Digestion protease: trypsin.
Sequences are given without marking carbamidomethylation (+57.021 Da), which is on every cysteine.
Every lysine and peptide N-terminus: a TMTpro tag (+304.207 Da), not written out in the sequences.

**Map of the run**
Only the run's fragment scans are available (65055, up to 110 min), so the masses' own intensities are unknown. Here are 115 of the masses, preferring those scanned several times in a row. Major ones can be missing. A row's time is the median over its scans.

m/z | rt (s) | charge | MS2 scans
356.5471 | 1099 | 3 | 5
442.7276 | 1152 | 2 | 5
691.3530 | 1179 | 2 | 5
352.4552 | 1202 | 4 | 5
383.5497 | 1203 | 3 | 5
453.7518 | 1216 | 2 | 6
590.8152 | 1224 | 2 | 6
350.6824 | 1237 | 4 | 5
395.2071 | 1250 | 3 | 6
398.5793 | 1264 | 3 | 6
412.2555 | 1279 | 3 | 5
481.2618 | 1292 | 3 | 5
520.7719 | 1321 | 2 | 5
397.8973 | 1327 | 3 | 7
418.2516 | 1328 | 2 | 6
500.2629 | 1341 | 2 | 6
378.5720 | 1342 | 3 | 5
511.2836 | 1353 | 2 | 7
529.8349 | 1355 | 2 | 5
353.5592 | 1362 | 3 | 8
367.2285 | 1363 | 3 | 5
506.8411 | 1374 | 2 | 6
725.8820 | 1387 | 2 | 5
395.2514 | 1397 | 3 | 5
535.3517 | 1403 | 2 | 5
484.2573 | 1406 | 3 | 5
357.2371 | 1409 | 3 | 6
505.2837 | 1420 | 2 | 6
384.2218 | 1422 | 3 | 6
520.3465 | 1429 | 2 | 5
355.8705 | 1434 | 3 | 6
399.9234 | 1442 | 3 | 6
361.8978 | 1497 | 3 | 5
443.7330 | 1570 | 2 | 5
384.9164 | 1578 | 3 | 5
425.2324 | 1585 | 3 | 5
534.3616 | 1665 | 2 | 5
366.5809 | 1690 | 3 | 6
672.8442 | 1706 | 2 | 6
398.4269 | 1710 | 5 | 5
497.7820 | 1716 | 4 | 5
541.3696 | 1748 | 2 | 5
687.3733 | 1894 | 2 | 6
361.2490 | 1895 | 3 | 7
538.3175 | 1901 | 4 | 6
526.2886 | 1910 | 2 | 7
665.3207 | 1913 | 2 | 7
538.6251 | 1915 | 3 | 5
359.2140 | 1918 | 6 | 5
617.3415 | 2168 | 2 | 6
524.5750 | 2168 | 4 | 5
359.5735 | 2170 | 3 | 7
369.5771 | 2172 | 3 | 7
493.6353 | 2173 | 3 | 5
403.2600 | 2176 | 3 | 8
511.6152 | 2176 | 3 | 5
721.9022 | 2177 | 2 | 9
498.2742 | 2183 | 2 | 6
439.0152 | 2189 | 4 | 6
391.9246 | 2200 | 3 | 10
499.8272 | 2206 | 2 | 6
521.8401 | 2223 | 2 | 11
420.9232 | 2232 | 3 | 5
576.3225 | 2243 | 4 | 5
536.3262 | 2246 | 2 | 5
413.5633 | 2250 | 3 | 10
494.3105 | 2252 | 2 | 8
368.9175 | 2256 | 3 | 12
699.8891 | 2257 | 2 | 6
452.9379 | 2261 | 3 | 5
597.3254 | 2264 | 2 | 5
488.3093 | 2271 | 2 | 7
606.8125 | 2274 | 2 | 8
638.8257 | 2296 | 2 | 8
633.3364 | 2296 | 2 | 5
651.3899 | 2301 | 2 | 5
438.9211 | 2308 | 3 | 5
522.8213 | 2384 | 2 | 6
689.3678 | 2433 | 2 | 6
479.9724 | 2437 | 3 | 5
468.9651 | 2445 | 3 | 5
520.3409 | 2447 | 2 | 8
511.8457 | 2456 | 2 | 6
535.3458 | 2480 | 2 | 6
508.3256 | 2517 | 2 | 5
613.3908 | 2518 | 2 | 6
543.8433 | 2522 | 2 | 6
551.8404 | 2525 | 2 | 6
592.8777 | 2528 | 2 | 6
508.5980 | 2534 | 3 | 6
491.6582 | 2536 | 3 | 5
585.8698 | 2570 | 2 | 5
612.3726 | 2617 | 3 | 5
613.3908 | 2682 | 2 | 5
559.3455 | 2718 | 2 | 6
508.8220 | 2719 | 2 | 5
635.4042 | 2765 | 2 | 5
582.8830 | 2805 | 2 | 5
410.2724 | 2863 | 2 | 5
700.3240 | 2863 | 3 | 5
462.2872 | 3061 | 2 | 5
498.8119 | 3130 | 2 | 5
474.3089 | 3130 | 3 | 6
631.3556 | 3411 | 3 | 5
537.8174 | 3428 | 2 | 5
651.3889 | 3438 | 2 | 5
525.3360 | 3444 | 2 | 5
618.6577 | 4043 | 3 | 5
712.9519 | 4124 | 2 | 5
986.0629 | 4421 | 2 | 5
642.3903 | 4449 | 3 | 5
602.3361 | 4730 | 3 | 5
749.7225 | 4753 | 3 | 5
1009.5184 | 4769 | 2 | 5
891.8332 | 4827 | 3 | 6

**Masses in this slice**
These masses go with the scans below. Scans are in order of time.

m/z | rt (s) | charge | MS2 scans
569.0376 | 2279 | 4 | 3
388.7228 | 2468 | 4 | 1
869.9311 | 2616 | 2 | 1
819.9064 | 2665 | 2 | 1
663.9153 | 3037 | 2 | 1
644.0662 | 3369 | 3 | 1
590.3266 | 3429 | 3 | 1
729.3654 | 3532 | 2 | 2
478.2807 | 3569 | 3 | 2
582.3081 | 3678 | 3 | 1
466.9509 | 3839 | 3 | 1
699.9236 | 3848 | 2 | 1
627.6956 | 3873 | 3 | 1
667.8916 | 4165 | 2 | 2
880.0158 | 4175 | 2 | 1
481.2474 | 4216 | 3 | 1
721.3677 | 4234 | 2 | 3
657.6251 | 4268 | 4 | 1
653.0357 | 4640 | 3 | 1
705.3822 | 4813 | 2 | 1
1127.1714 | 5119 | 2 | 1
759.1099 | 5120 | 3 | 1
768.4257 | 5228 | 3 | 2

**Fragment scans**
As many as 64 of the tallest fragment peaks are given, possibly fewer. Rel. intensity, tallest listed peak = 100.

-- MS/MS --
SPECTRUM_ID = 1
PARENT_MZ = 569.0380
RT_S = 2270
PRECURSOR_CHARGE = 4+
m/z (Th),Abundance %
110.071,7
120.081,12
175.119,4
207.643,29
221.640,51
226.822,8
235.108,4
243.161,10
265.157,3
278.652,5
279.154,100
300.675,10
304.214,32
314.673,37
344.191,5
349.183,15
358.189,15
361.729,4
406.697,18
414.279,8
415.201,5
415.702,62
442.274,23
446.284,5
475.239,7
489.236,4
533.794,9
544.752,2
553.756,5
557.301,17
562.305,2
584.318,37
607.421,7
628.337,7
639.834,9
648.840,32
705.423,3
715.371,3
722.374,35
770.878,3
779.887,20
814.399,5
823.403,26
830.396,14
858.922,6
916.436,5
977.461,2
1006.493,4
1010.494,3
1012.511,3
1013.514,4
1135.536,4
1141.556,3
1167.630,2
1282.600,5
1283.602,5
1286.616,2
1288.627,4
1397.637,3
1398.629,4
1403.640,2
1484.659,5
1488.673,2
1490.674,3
Peak annotations: 175.119 y1; 607.421 y2; 304.214 y2(2+); 361.729 y3(2+); 533.794 y6(2+); 1167.630 y7; 584.318 y7(2+); 648.840 y8(2+); 722.374 y9(2+); 779.887 y10(2+); 823.403 y11(2+); 858.922 y12(2+); 916.436 y13(2+); 442.274 b1; 221.640 b1(2+); 557.301 b2; 279.154 b2(2+); 628.337 b3; 314.673 b3(2+); 715.371 b4; 358.189 b4(2+); 830.396 b5; 415.702 b5(2+); 977.461 b6; 489.236 b6(2+); 553.756 b7(2+); 705.423 y3-NH3; 639.834 y8-H2O(2+); 770.878 y10-H2O(2+); 814.399 y11-H2O(2+); 349.183 b4-H2O(2+); 406.697 b5-H2O(2+); 544.752 b7-H2O(2+); 414.279 a1; 110.071 H immonium; 120.081 F immonium
Candidate peptides:
1) HDASDFETNTEDKR (prob. 0.99)

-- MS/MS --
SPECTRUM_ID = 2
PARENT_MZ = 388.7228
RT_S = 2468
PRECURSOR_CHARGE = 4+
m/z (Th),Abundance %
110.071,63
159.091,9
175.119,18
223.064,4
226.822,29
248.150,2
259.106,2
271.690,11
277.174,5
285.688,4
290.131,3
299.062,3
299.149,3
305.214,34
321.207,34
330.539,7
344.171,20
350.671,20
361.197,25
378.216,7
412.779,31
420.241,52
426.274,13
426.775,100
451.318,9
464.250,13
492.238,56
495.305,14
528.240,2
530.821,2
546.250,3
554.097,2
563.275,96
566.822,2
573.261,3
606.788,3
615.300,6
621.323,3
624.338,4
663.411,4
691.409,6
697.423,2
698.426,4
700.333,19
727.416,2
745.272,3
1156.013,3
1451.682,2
Peak annotations: 175.119 y1; 361.197 y2; 492.238 y3; 563.275 y4; 700.333 y5; 350.671 y5(2+); 566.822 y6(2+); 378.216 y6(3+); 420.241 b1; 426.775 b2(2+); 495.305 b3(2+); 330.539 b3(3+); 530.821 b4(2+); 344.171 y2-NH3; 546.250 y4-NH3; 110.071 H immonium; 159.091 W immonium; 305.214 intact tag
Candidate peptides:
1) DKHAMWR (prob. 0.99)

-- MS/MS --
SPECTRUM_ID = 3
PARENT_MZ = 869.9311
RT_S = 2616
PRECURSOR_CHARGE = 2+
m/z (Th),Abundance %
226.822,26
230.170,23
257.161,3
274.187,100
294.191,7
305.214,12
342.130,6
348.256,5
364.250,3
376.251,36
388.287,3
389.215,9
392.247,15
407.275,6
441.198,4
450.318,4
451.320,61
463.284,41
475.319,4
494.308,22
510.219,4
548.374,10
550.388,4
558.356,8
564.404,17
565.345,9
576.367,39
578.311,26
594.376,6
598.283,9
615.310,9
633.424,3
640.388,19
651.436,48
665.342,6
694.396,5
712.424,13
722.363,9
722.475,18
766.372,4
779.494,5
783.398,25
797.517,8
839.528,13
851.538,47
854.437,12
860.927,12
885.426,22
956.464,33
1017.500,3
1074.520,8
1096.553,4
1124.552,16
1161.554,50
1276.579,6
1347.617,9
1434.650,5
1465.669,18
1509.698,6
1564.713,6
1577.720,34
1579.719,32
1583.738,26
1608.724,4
Peak annotations: 274.187 y2; 389.215 y3; 615.310 y5; 783.398 y7; 854.437 y8; 1017.500 y9; 1074.520 y10; 1161.554 y11; 1276.579 y12; 1347.617 y13; 392.247 b1; 463.284 b2; 578.311 b3; 665.342 b4; 722.363 b5; 885.426 b6; 956.464 b7; 1124.552 b9; 1465.669 b12; 257.161 y2-NH3; 598.283 y5-NH3; 766.372 y7-NH3; 364.250 a1; 1096.553 a9; 860.927 p-H2O(2+); 342.130 PED internal; 441.198 PEDV internal; 510.219 PAPED internal; 305.214 intact tag
Candidate peptides:
1) SADSGYAPAPEDVR (prob. 0.99)

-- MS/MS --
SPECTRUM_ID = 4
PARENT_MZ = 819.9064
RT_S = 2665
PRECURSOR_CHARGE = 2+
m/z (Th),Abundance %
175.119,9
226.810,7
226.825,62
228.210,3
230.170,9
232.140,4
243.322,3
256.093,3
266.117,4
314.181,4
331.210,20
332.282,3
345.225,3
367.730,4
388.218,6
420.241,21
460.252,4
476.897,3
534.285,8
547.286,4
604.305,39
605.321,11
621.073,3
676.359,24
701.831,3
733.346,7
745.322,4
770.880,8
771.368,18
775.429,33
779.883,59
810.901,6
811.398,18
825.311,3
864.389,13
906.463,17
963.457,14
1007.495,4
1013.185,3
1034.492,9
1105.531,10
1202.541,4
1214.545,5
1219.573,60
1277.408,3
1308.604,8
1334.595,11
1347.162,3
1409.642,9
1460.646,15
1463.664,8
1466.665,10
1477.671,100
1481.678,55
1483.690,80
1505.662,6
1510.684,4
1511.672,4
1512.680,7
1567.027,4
Peak annotations: 175.119 y1; 232.140 y2; 331.210 y3; 460.252 y4; 547.286 y5; 604.305 y6; 733.346 y7; 864.389 y8; 963.457 y9; 1034.492 y10; 1105.531 y11; 1219.573 y12; 420.241 b1; 534.285 b2; 605.321 b3; 676.359 b4; 775.429 b5; 906.463 b6; 1308.604 b10; 314.181 y3-NH3; 1202.541 y12-NH3; 810.901 p-H2O(2+); 811.398 p-NH3(2+)
Candidate peptides:
1) DNAAVMEGSEVGR (prob. 0.99)

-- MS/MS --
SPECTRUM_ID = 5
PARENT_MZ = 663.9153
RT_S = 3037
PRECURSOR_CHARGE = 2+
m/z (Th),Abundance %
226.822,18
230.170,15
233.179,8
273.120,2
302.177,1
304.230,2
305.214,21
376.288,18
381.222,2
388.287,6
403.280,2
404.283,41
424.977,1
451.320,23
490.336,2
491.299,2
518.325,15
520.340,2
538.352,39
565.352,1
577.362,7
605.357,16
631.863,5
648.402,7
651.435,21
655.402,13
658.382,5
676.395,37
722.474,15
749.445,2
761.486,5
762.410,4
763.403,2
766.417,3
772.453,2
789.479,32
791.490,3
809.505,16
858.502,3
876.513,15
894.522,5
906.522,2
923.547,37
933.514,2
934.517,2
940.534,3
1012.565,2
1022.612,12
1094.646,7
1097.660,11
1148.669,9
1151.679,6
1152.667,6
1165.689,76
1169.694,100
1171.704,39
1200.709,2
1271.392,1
Peak annotations: 451.320 y1; 538.352 y2; 651.435 y3; 722.474 y4; 809.505 y5; 923.547 y6; 404.283 b1; 518.325 b2; 605.357 b3; 676.395 b4; 789.479 b5; 876.513 b6; 520.340 y2-H2O; 791.490 y5-H2O; 906.522 y6-NH3; 658.382 b4-H2O; 772.453 b5-NH3; 858.502 b6-H2O; 376.288 a1; 490.336 a2; 577.362 a3; 648.402 a4; 761.486 a5; 655.402 p-NH3(2+); 273.120 NSA internal; 305.214 intact tag
Candidate peptides:
1) VNSALSK (prob. 0.99)

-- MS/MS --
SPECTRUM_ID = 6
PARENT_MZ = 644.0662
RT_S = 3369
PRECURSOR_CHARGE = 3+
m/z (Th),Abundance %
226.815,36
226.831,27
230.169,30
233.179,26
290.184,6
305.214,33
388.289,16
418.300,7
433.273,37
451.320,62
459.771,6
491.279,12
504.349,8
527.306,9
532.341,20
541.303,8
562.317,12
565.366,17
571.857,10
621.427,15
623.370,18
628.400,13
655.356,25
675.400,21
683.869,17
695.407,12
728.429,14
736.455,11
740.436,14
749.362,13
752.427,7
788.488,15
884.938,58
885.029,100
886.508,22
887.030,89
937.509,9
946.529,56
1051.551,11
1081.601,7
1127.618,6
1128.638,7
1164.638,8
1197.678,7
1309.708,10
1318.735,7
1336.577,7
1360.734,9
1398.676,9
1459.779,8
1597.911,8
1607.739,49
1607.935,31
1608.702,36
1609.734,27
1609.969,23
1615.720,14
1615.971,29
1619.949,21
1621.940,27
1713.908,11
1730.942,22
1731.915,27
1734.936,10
Peak annotations: 451.320 y1; 623.370 y3; 571.857 y5(2+); 628.400 y6(2+); 491.279 b2; 562.317 b3; 675.400 b4; 788.488 b5; 740.436 b9(2+); 305.214 intact tag
Candidate peptides:
1) GEALLSKGDK (prob. 0.90)

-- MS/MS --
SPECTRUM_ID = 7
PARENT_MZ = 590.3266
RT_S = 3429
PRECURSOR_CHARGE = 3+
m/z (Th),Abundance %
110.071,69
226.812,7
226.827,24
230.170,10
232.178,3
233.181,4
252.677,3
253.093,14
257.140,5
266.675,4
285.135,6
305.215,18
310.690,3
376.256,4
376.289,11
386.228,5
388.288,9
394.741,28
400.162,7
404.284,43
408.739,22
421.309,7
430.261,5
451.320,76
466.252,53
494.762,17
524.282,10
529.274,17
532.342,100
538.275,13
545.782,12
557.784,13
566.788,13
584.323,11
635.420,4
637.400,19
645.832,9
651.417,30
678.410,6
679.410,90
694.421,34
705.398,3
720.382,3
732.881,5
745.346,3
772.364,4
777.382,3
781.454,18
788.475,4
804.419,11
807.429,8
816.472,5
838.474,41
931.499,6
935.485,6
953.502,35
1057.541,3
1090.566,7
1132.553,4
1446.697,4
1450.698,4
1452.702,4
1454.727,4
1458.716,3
Peak annotations: 451.320 y1; 637.400 y2; 694.421 y3; 781.454 y4; 838.474 y5; 953.502 y6; 1090.566 y7; 545.782 y7(2+); 404.284 b1; 532.342 b2; 679.410 b3; 816.472 b4; 408.739 b4(2+); 931.499 b5; 466.252 b5(2+); 494.762 b6(2+); 538.275 b7(2+); 566.788 b8(2+); 310.690 y2-NH3(2+); 935.485 y6-H2O; 1057.541 b7-H2O; 529.274 b7-H2O(2+); 557.784 b8-H2O(2+); 376.289 a1; 651.417 a3; 788.475 a4; 584.323 p-H2O(3+); 253.093 HD internal; 257.140 FH-CO internal; 285.135 FH internal; 400.162 FHD internal; 110.071 H immonium; 305.215 intact tag
Candidate peptides:
1) VQFHDGSGWK (prob. 0.99)

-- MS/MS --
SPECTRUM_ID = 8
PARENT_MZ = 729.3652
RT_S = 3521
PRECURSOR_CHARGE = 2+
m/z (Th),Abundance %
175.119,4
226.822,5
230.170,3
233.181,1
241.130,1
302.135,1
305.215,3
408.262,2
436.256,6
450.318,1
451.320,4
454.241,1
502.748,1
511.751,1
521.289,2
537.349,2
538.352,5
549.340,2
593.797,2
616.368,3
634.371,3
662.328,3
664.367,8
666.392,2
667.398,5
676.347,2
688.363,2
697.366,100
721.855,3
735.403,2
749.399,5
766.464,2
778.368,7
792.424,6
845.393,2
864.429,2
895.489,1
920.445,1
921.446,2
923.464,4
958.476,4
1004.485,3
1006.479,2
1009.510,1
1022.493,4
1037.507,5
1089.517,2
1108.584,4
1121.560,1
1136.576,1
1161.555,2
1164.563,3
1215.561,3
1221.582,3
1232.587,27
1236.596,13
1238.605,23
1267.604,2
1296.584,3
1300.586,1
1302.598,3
Peak annotations: 175.119 y1; 436.256 b1; 549.340 b2; 664.367 b3; 735.403 b4; 792.424 b5; 923.464 b6; 1037.507 b7; 1136.576 b8; 845.393 y8-CH4SO; 958.476 y9-CH4SO; 408.262 a1; 1009.510 a7; 1108.584 a8; 697.366 p-CH4SO(2+); 305.215 intact tag
Candidate peptides:
1) MLDAGMNVM[+15.9949]R (prob. 0.90)

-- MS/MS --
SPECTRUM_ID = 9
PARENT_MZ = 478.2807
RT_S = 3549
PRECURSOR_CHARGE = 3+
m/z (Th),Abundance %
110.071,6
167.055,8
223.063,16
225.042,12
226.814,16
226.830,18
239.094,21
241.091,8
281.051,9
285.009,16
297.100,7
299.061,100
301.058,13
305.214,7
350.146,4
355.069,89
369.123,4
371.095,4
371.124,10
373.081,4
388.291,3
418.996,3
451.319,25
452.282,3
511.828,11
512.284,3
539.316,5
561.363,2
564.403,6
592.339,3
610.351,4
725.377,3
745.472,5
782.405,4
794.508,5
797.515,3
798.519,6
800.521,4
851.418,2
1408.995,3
Peak annotations: 451.319 y1; 564.403 y2; 452.282 b1; 539.316 b2; 610.351 b3; 725.377 b4; 782.405 b5; 592.339 b3-H2O; 851.418 b6-H2O; 305.214 intact tag
Candidate peptides:
1) FSADGSLK (prob. 0.90)

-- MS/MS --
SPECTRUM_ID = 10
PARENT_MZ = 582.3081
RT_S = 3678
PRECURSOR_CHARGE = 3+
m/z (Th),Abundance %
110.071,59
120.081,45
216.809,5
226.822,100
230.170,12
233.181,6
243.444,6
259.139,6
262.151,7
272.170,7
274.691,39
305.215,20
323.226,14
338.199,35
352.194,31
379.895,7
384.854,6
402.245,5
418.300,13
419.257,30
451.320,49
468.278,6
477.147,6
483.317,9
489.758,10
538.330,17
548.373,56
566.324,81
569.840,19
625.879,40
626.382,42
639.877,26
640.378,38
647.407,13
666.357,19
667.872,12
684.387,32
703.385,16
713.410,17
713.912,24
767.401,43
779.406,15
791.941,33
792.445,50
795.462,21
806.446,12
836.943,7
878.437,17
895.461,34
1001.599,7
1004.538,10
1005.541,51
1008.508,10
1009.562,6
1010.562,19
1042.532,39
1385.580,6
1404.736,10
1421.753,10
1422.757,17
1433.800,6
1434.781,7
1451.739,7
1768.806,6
Peak annotations: 666.357 y6; 767.401 y7; 895.461 y8; 1042.532 y9; 419.257 b1; 566.324 b2; 703.385 b3; 352.194 b3(2+); 489.758 b5(2+); 259.139 y2-NH3; 878.437 y8-NH3; 1451.739 b10-H2O; 538.330 a2; 110.071 H immonium; 120.081 F immonium; 305.215 intact tag
Candidate peptides:
1) NFHFQTGGYLTR (prob. 0.99)

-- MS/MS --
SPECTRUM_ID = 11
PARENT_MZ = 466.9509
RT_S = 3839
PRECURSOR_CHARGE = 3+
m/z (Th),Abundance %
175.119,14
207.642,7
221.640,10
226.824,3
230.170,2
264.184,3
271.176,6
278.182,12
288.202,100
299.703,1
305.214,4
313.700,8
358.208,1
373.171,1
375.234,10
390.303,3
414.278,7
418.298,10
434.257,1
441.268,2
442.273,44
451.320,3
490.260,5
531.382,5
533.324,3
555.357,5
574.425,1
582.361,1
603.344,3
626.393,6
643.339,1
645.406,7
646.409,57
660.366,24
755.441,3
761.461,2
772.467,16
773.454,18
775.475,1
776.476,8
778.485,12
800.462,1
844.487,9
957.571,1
Peak annotations: 175.119 y1; 288.202 y2; 375.234 y3; 490.260 y4; 603.344 y5; 660.366 y6; 773.454 y7; 844.487 y8; 957.571 y9; 442.273 b1; 221.640 b1(2+); 555.357 b2; 278.182 b2(2+); 626.393 b3; 313.700 b3(2+); 271.176 y2-NH3; 358.208 y3-NH3; 643.339 y6-NH3; 755.441 y7-H2O; 778.485 b5-H2O; 414.278 a1; 373.171 GIDS internal; 305.214 intact tag
Candidate peptides:
1) HLAIGIDSLR (prob. 0.99)

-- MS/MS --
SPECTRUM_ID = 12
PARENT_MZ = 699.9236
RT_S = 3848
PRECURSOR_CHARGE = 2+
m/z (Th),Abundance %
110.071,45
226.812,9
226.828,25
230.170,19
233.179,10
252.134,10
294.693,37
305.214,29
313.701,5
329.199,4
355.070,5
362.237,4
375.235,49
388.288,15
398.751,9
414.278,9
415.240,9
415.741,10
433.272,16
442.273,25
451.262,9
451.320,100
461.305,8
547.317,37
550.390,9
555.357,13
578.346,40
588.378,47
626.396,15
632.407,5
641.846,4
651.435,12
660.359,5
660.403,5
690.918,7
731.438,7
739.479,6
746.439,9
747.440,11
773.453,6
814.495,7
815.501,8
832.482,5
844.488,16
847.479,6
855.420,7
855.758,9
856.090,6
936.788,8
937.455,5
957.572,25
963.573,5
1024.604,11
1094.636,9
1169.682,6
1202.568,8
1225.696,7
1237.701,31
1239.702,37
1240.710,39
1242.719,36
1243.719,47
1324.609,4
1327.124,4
The same neutral mass as scan 11, in a different charge state and at about the same time. The peaks in common include scan 11's b1, b2, b3, y3, y6, y7, y8 and y9.
Peak annotations: 375.235 y3; 660.359 y6; 773.453 y7; 844.488 y8; 957.572 y9; 442.273 b1; 555.357 b2; 626.396 b3; 739.479 b4; 398.751 b5(2+); 1024.604 b7; 547.317 b8-H2O(2+); 414.278 a1; 690.918 p-H2O(2+); 110.071 H immonium; 305.214 intact tag
Candidate peptides:
1) HLAIGIDSLR (prob. 0.99)
Probable co-eluting peptide: TATPATASQFYTVK (3+, m/z 698.73): 451.320 y1; 550.390 y2; 578.346 b3; 651.435 y3; 746.439 b5; 814.495 y4; 847.479 b6

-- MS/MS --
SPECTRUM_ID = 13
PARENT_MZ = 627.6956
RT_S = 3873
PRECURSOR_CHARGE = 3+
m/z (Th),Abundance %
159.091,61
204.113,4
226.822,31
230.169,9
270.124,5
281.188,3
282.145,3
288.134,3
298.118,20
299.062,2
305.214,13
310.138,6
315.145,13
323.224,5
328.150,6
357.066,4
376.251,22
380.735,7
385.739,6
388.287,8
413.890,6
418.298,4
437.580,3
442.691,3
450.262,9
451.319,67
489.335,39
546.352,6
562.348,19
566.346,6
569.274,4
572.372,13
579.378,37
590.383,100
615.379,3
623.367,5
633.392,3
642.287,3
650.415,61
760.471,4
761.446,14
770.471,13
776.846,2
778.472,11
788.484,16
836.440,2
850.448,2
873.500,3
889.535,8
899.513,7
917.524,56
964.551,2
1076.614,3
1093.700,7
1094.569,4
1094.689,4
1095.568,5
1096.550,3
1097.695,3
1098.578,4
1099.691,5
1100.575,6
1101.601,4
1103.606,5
Peak annotations: 451.319 y1; 579.378 y2; 650.415 y3; 778.472 y4; 964.551 y5; 376.251 b1; 489.335 b2; 590.383 b3; 788.484 b5; 917.524 b6; 1103.606 b7; 562.348 y2-NH3; 633.392 y3-NH3; 761.446 y4-NH3; 572.372 b3-H2O; 770.471 b5-H2O; 899.513 b6-H2O; 889.535 a6; 310.138 PTE-H2O internal; 315.145 WQ internal; 328.150 PTE internal; 642.287 PTEWQ internal; 159.091 W immonium; 305.214 intact tag
Candidate peptides:
1) ALTPTEWQAQK (prob. 0.99)

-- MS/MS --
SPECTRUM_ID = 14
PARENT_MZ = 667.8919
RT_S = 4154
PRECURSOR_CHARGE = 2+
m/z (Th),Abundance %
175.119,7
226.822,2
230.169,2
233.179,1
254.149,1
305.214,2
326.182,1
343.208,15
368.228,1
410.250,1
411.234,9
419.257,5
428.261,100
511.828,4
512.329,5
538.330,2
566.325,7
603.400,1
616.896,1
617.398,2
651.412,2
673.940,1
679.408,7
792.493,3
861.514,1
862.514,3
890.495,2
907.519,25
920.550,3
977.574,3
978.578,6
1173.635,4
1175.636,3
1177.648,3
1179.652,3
Peak annotations: 175.119 y1; 428.261 y4; 419.257 b1; 566.325 b2; 679.408 b3; 792.493 b4; 907.519 b5; 410.250 y4-H2O; 411.234 y4-NH3; 890.495 b5-NH3; 538.330 a2; 651.412 a3; 254.149 PGV internal; 305.214 intact tag
Candidate peptides:
1) NFIIDPGVR (prob. 0.99)

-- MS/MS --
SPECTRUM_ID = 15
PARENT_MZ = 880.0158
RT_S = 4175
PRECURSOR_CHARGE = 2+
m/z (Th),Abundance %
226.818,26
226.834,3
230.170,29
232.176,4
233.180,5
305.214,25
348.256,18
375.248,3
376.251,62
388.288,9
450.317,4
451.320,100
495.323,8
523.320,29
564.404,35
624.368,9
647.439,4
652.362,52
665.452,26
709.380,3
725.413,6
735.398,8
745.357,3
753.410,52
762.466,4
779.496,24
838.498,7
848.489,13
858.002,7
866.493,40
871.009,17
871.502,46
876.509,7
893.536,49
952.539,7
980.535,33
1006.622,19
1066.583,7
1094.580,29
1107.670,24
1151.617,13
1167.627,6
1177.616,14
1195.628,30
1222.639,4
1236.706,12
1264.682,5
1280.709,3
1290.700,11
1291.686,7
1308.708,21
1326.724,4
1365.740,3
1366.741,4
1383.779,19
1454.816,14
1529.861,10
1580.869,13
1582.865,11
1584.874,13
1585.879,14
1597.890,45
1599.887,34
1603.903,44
Peak annotations: 451.320 y1; 564.404 y2; 665.452 y3; 779.496 y4; 893.536 y5; 1006.622 y6; 1107.670 y7; 1236.706 y8; 1383.779 y9; 376.251 b1; 523.320 b2; 652.362 b3; 753.410 b4; 866.493 b5; 980.535 b6; 1094.580 b7; 1195.628 b8; 1308.708 b9; 647.439 y3-H2O; 762.466 y4-NH3; 876.509 y5-NH3; 1366.741 y9-NH3; 735.398 b4-H2O; 848.489 b5-H2O; 1177.616 b8-H2O; 1290.700 b9-H2O; 1291.686 b9-NH3; 348.256 a1; 495.323 a2; 624.368 a3; 725.413 a4; 838.498 a5; 952.539 a6; 1066.583 a7; 1167.627 a8; 1280.709 a9; 871.009 p-H2O(2+); 871.502 p-NH3(2+); 305.214 intact tag
Candidate peptides:
1) AFETLNNTIK (prob. 0.99)

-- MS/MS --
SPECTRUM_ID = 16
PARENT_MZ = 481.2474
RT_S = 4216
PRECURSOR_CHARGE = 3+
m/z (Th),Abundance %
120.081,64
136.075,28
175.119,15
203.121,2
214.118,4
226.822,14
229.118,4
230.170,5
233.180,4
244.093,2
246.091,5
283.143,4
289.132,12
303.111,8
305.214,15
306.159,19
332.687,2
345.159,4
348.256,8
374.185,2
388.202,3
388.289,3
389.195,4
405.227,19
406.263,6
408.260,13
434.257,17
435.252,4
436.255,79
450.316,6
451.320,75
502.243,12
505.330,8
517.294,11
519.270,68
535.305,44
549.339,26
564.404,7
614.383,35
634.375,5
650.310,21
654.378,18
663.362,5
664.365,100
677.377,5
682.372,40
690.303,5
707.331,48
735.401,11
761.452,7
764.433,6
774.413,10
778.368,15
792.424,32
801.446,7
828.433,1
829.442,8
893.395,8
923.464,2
Against scan 8, this peptide measures about 16.00 Da lighter. Recurring here: that scan's b1, b2, b3, b4, b5, b6 and y1.
Peak annotations: 175.119 y1; 306.159 y2; 405.227 y3; 519.270 y4; 650.310 y5; 707.331 y6; 778.368 y7; 893.395 y8; 436.255 b1; 549.339 b2; 664.365 b3; 735.401 b4; 792.424 b5; 923.464 b6; 289.132 y2-NH3; 388.202 y3-NH3; 502.243 y4-NH3; 690.303 y6-NH3; 774.413 b5-H2O; 408.260 a1; 764.433 a5; 214.118 NV internal; 229.118 LD internal; 244.093 DAG internal; 246.091 MN internal; 303.111 GMN internal; 345.159 MNV internal; 305.214 intact tag
Candidate peptides:
1) MLDAGMNVMR (prob. 0.99)

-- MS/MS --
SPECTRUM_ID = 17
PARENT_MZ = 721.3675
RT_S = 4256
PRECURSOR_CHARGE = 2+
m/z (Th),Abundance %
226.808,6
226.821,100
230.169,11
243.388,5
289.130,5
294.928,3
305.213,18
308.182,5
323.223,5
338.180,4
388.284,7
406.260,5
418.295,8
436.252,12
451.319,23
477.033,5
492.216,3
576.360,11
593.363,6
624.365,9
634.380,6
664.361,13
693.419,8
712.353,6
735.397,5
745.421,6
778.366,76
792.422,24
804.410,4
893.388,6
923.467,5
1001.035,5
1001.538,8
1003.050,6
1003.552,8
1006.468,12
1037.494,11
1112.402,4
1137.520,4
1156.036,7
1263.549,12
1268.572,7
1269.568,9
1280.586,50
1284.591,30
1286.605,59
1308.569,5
The same neutral mass as scan 16, in a different charge state. The peaks in common include scan 16's b1, b3, b4, b5, b6, y7 and y8.
Peak annotations: 778.366 y7; 893.388 y8; 1006.468 y9; 436.252 b1; 664.361 b3; 735.397 b4; 792.422 b5; 923.467 b6; 1037.494 b7; 289.130 y2-NH3; 712.353 p-H2O(2+); 305.213 intact tag
Candidate peptides:
1) MLDAGMNVMR (prob. 0.99)

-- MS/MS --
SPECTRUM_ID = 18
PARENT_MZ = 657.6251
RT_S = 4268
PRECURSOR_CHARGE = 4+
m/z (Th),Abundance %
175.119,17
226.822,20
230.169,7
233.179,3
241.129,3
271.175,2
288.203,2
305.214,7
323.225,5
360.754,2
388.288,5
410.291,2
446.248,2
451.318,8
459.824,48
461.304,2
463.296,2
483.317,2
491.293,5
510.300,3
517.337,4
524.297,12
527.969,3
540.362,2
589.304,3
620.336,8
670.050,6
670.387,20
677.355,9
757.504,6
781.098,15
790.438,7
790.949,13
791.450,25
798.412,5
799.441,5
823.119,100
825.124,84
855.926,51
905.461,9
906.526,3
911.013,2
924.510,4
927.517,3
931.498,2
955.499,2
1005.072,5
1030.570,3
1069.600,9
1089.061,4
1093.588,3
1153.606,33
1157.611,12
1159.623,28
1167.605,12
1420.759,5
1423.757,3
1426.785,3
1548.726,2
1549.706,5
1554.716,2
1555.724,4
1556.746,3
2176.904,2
Peak annotations: 175.119 y1; 288.203 y2; 360.754 y3(2+); 410.291 y4(2+); 459.824 y5(2+); 517.337 y6(2+); 790.949 y11(2+); 670.050 y15(3+); 491.293 b1; 620.336 b2; 677.355 b3; 790.438 b4; 524.297 b6(2+); 271.175 y2-NH3; 911.013 y13-NH3(2+); 1030.570 b6-NH3; 463.296 a1; 305.214 intact tag
Candidate peptides:
1) WEGITRPYSAEDVVKLR (prob. 0.99)

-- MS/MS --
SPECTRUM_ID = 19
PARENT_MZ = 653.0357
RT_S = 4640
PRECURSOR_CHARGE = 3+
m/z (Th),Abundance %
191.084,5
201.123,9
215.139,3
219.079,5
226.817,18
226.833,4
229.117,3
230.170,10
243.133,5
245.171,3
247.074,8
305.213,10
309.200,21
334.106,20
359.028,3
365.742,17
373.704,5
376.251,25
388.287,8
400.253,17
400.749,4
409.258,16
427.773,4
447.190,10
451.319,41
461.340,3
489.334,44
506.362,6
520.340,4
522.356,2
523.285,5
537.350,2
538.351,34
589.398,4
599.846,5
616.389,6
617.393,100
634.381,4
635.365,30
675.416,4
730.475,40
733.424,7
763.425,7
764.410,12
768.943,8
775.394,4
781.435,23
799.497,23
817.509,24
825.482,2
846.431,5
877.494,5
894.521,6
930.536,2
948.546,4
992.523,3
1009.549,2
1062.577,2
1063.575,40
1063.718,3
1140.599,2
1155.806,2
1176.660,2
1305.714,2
Peak annotations: 451.319 y1; 538.351 y2; 781.435 y4; 894.521 y5; 1009.549 y6; 376.251 b1; 489.334 b2; 617.393 b3; 730.475 b4; 817.509 b5; 948.546 b6; 1063.575 b7; 1176.660 b8; 520.340 y2-H2O; 634.381 y3-H2O; 635.365 y3-NH3; 763.425 y4-H2O; 764.410 y4-NH3; 877.494 y5-NH3; 992.523 y6-NH3; 799.497 b5-H2O; 930.536 b6-H2O; 461.340 a2; 589.398 a3; 191.084 SM-CO internal; 201.123 LS internal; 215.139 LE-CO internal; 219.079 SM internal; 229.117 DL internal; 243.133 LE internal; 247.074 MD internal; 334.106 SMD internal; 447.190 LSMD internal; 305.213 intact tag
Candidate peptides:
1) ALQLSMDLENSK (prob. 0.99)

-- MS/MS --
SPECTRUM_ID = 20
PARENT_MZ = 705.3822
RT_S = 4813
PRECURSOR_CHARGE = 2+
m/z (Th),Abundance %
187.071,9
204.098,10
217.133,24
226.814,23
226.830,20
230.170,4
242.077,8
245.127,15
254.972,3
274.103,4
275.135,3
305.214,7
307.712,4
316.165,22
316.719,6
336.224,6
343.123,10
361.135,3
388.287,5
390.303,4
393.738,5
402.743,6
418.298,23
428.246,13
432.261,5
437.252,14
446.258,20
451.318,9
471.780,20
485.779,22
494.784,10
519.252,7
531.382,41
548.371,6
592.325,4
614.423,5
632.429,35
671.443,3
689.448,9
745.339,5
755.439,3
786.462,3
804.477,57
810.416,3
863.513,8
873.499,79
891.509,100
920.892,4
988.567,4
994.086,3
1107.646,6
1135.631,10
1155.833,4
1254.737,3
Peak annotations: 204.098 y2; 275.135 y3; 519.252 y5; 418.298 b1; 531.382 b2; 632.429 b3; 689.448 b4; 804.477 b5; 891.509 b6; 988.567 b7; 1135.631 b8; 187.071 y2-NH3; 614.423 b3-H2O; 671.443 b4-H2O; 786.462 b5-H2O; 873.499 b6-H2O; 390.303 a1; 863.513 a6; 217.133 PF-CO internal; 245.127 PF internal; 274.103 TGD internal; 316.165 PFA internal; 361.135 TGDS internal; 305.214 intact tag
Candidate peptides:
1) LLTGDSPFAAN (prob. 0.99)

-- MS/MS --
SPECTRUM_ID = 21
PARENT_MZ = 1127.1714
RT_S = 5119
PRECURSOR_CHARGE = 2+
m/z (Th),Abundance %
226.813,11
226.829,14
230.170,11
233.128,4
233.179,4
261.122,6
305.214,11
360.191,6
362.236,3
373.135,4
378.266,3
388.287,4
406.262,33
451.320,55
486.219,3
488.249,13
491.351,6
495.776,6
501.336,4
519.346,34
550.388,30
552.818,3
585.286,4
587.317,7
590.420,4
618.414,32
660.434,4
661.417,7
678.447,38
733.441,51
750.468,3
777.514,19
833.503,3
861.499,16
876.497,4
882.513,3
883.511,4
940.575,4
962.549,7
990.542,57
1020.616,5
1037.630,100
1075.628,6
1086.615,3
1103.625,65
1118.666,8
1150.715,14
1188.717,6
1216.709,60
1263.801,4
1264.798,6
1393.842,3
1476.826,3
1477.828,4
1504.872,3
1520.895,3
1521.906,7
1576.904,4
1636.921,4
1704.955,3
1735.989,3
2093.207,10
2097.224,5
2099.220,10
Peak annotations: 451.320 y1; 550.388 y2; 678.447 y3; 777.514 y4; 940.575 y5; 1037.630 y6; 1150.715 y7; 1263.801 y8; 1520.895 y10; 406.262 b1; 519.346 b2; 618.414 b3; 733.441 b4; 861.499 b5; 990.542 b6; 1103.625 b7; 1216.709 b8; 1476.826 b10; 660.434 y3-H2O; 661.417 y3-NH3; 501.336 b2-H2O; 378.266 a1; 491.351 a2; 590.420 a3; 833.503 a5; 962.549 a6; 1075.628 a7; 1188.717 a8; 1118.666 p-NH3(2+); 233.128 PY-CO internal; 261.122 PY internal; 360.191 PYV internal; 373.135 DQE internal; 486.219 DQEL internal; 488.249 PYVQ internal; 587.317 PYVQV internal; 305.214 intact tag; 1264.798 y8 iso1; 1477.828 b10 iso1
Candidate peptides:
1) TIVDQELLPYVQVK (prob. 0.99)

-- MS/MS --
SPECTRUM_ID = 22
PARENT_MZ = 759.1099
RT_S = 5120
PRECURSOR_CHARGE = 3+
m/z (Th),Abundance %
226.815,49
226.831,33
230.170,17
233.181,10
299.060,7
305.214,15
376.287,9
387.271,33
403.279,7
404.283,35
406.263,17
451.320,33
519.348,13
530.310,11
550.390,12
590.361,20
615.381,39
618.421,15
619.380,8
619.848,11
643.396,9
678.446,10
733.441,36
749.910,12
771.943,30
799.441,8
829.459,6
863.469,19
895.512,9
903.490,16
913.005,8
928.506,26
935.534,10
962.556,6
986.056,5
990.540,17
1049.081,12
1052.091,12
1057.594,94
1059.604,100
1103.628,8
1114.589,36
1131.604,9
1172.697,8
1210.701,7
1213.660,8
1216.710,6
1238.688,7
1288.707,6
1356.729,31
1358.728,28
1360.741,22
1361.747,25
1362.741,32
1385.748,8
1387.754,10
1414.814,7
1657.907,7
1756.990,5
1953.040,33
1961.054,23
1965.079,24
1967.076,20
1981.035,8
Peak annotations: none
Candidate peptides: no confident match

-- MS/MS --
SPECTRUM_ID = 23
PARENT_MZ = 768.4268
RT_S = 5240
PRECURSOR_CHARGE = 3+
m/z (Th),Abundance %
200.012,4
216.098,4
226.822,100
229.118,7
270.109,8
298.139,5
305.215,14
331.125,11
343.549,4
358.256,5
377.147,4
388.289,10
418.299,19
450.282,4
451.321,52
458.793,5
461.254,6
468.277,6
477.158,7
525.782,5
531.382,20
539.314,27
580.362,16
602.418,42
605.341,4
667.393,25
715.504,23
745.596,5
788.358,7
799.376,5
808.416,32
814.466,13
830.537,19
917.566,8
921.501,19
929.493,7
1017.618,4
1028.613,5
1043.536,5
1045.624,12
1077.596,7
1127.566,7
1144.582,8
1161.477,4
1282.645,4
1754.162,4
Peak annotations: 451.321 y1; 580.362 y2; 667.393 y3; 814.466 y4; 929.493 y5; 1043.536 y6; 1144.582 y7; 418.299 b1; 531.382 b2; 602.418 b3; 715.504 b4; 830.537 b5; 917.566 b6; 1045.624 b7; 1127.566 y7-NH3; 216.098 SQ internal; 229.118 LD internal; 331.125 DSQ internal; 377.147 NDF internal; 305.215 intact tag
Candidate peptides:
1) LLALDSQLTNDFSEK selected as M+1 (prob. 0.80)
2) LLALDSQ[+0.9840]LTNDFSEK (prob. 0.10)
The 1 Da shift has two readings: isotope or deamidation.

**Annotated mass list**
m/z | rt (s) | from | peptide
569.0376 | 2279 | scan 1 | HDASDFETNTEDKR
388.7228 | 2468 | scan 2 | DKHAMWR
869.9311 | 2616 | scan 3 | SADSGYAPAPEDVR
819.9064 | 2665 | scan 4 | DNAAVMEGSEVGR
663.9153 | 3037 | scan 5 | VNSALSK
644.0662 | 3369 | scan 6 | GEALLSKGDK
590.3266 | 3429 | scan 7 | VQFHDGSGWK
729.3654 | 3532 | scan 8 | MLDAGMNVM[+15.9949]R
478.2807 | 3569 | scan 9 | FSADGSLK
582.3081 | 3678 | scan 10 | NFHFQTGGYLTR
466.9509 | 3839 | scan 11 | HLAIGIDSLR
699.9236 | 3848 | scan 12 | HLAIGIDSLR
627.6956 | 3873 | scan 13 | ALTPTEWQAQK
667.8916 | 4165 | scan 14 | NFIIDPGVR
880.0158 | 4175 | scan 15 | AFETLNNTIK
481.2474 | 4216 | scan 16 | MLDAGMNVMR
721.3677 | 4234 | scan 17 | MLDAGMNVMR
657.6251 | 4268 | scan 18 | WEGITRPYSAEDVVKLR
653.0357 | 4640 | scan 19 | ALQLSMDLENSK
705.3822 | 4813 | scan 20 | LLTGDSPFAAN
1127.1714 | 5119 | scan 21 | TIVDQELLPYVQVK
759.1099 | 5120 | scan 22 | unknown
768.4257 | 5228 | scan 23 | LLALDSQLTNDFSEK selected as M+1 (uncertain)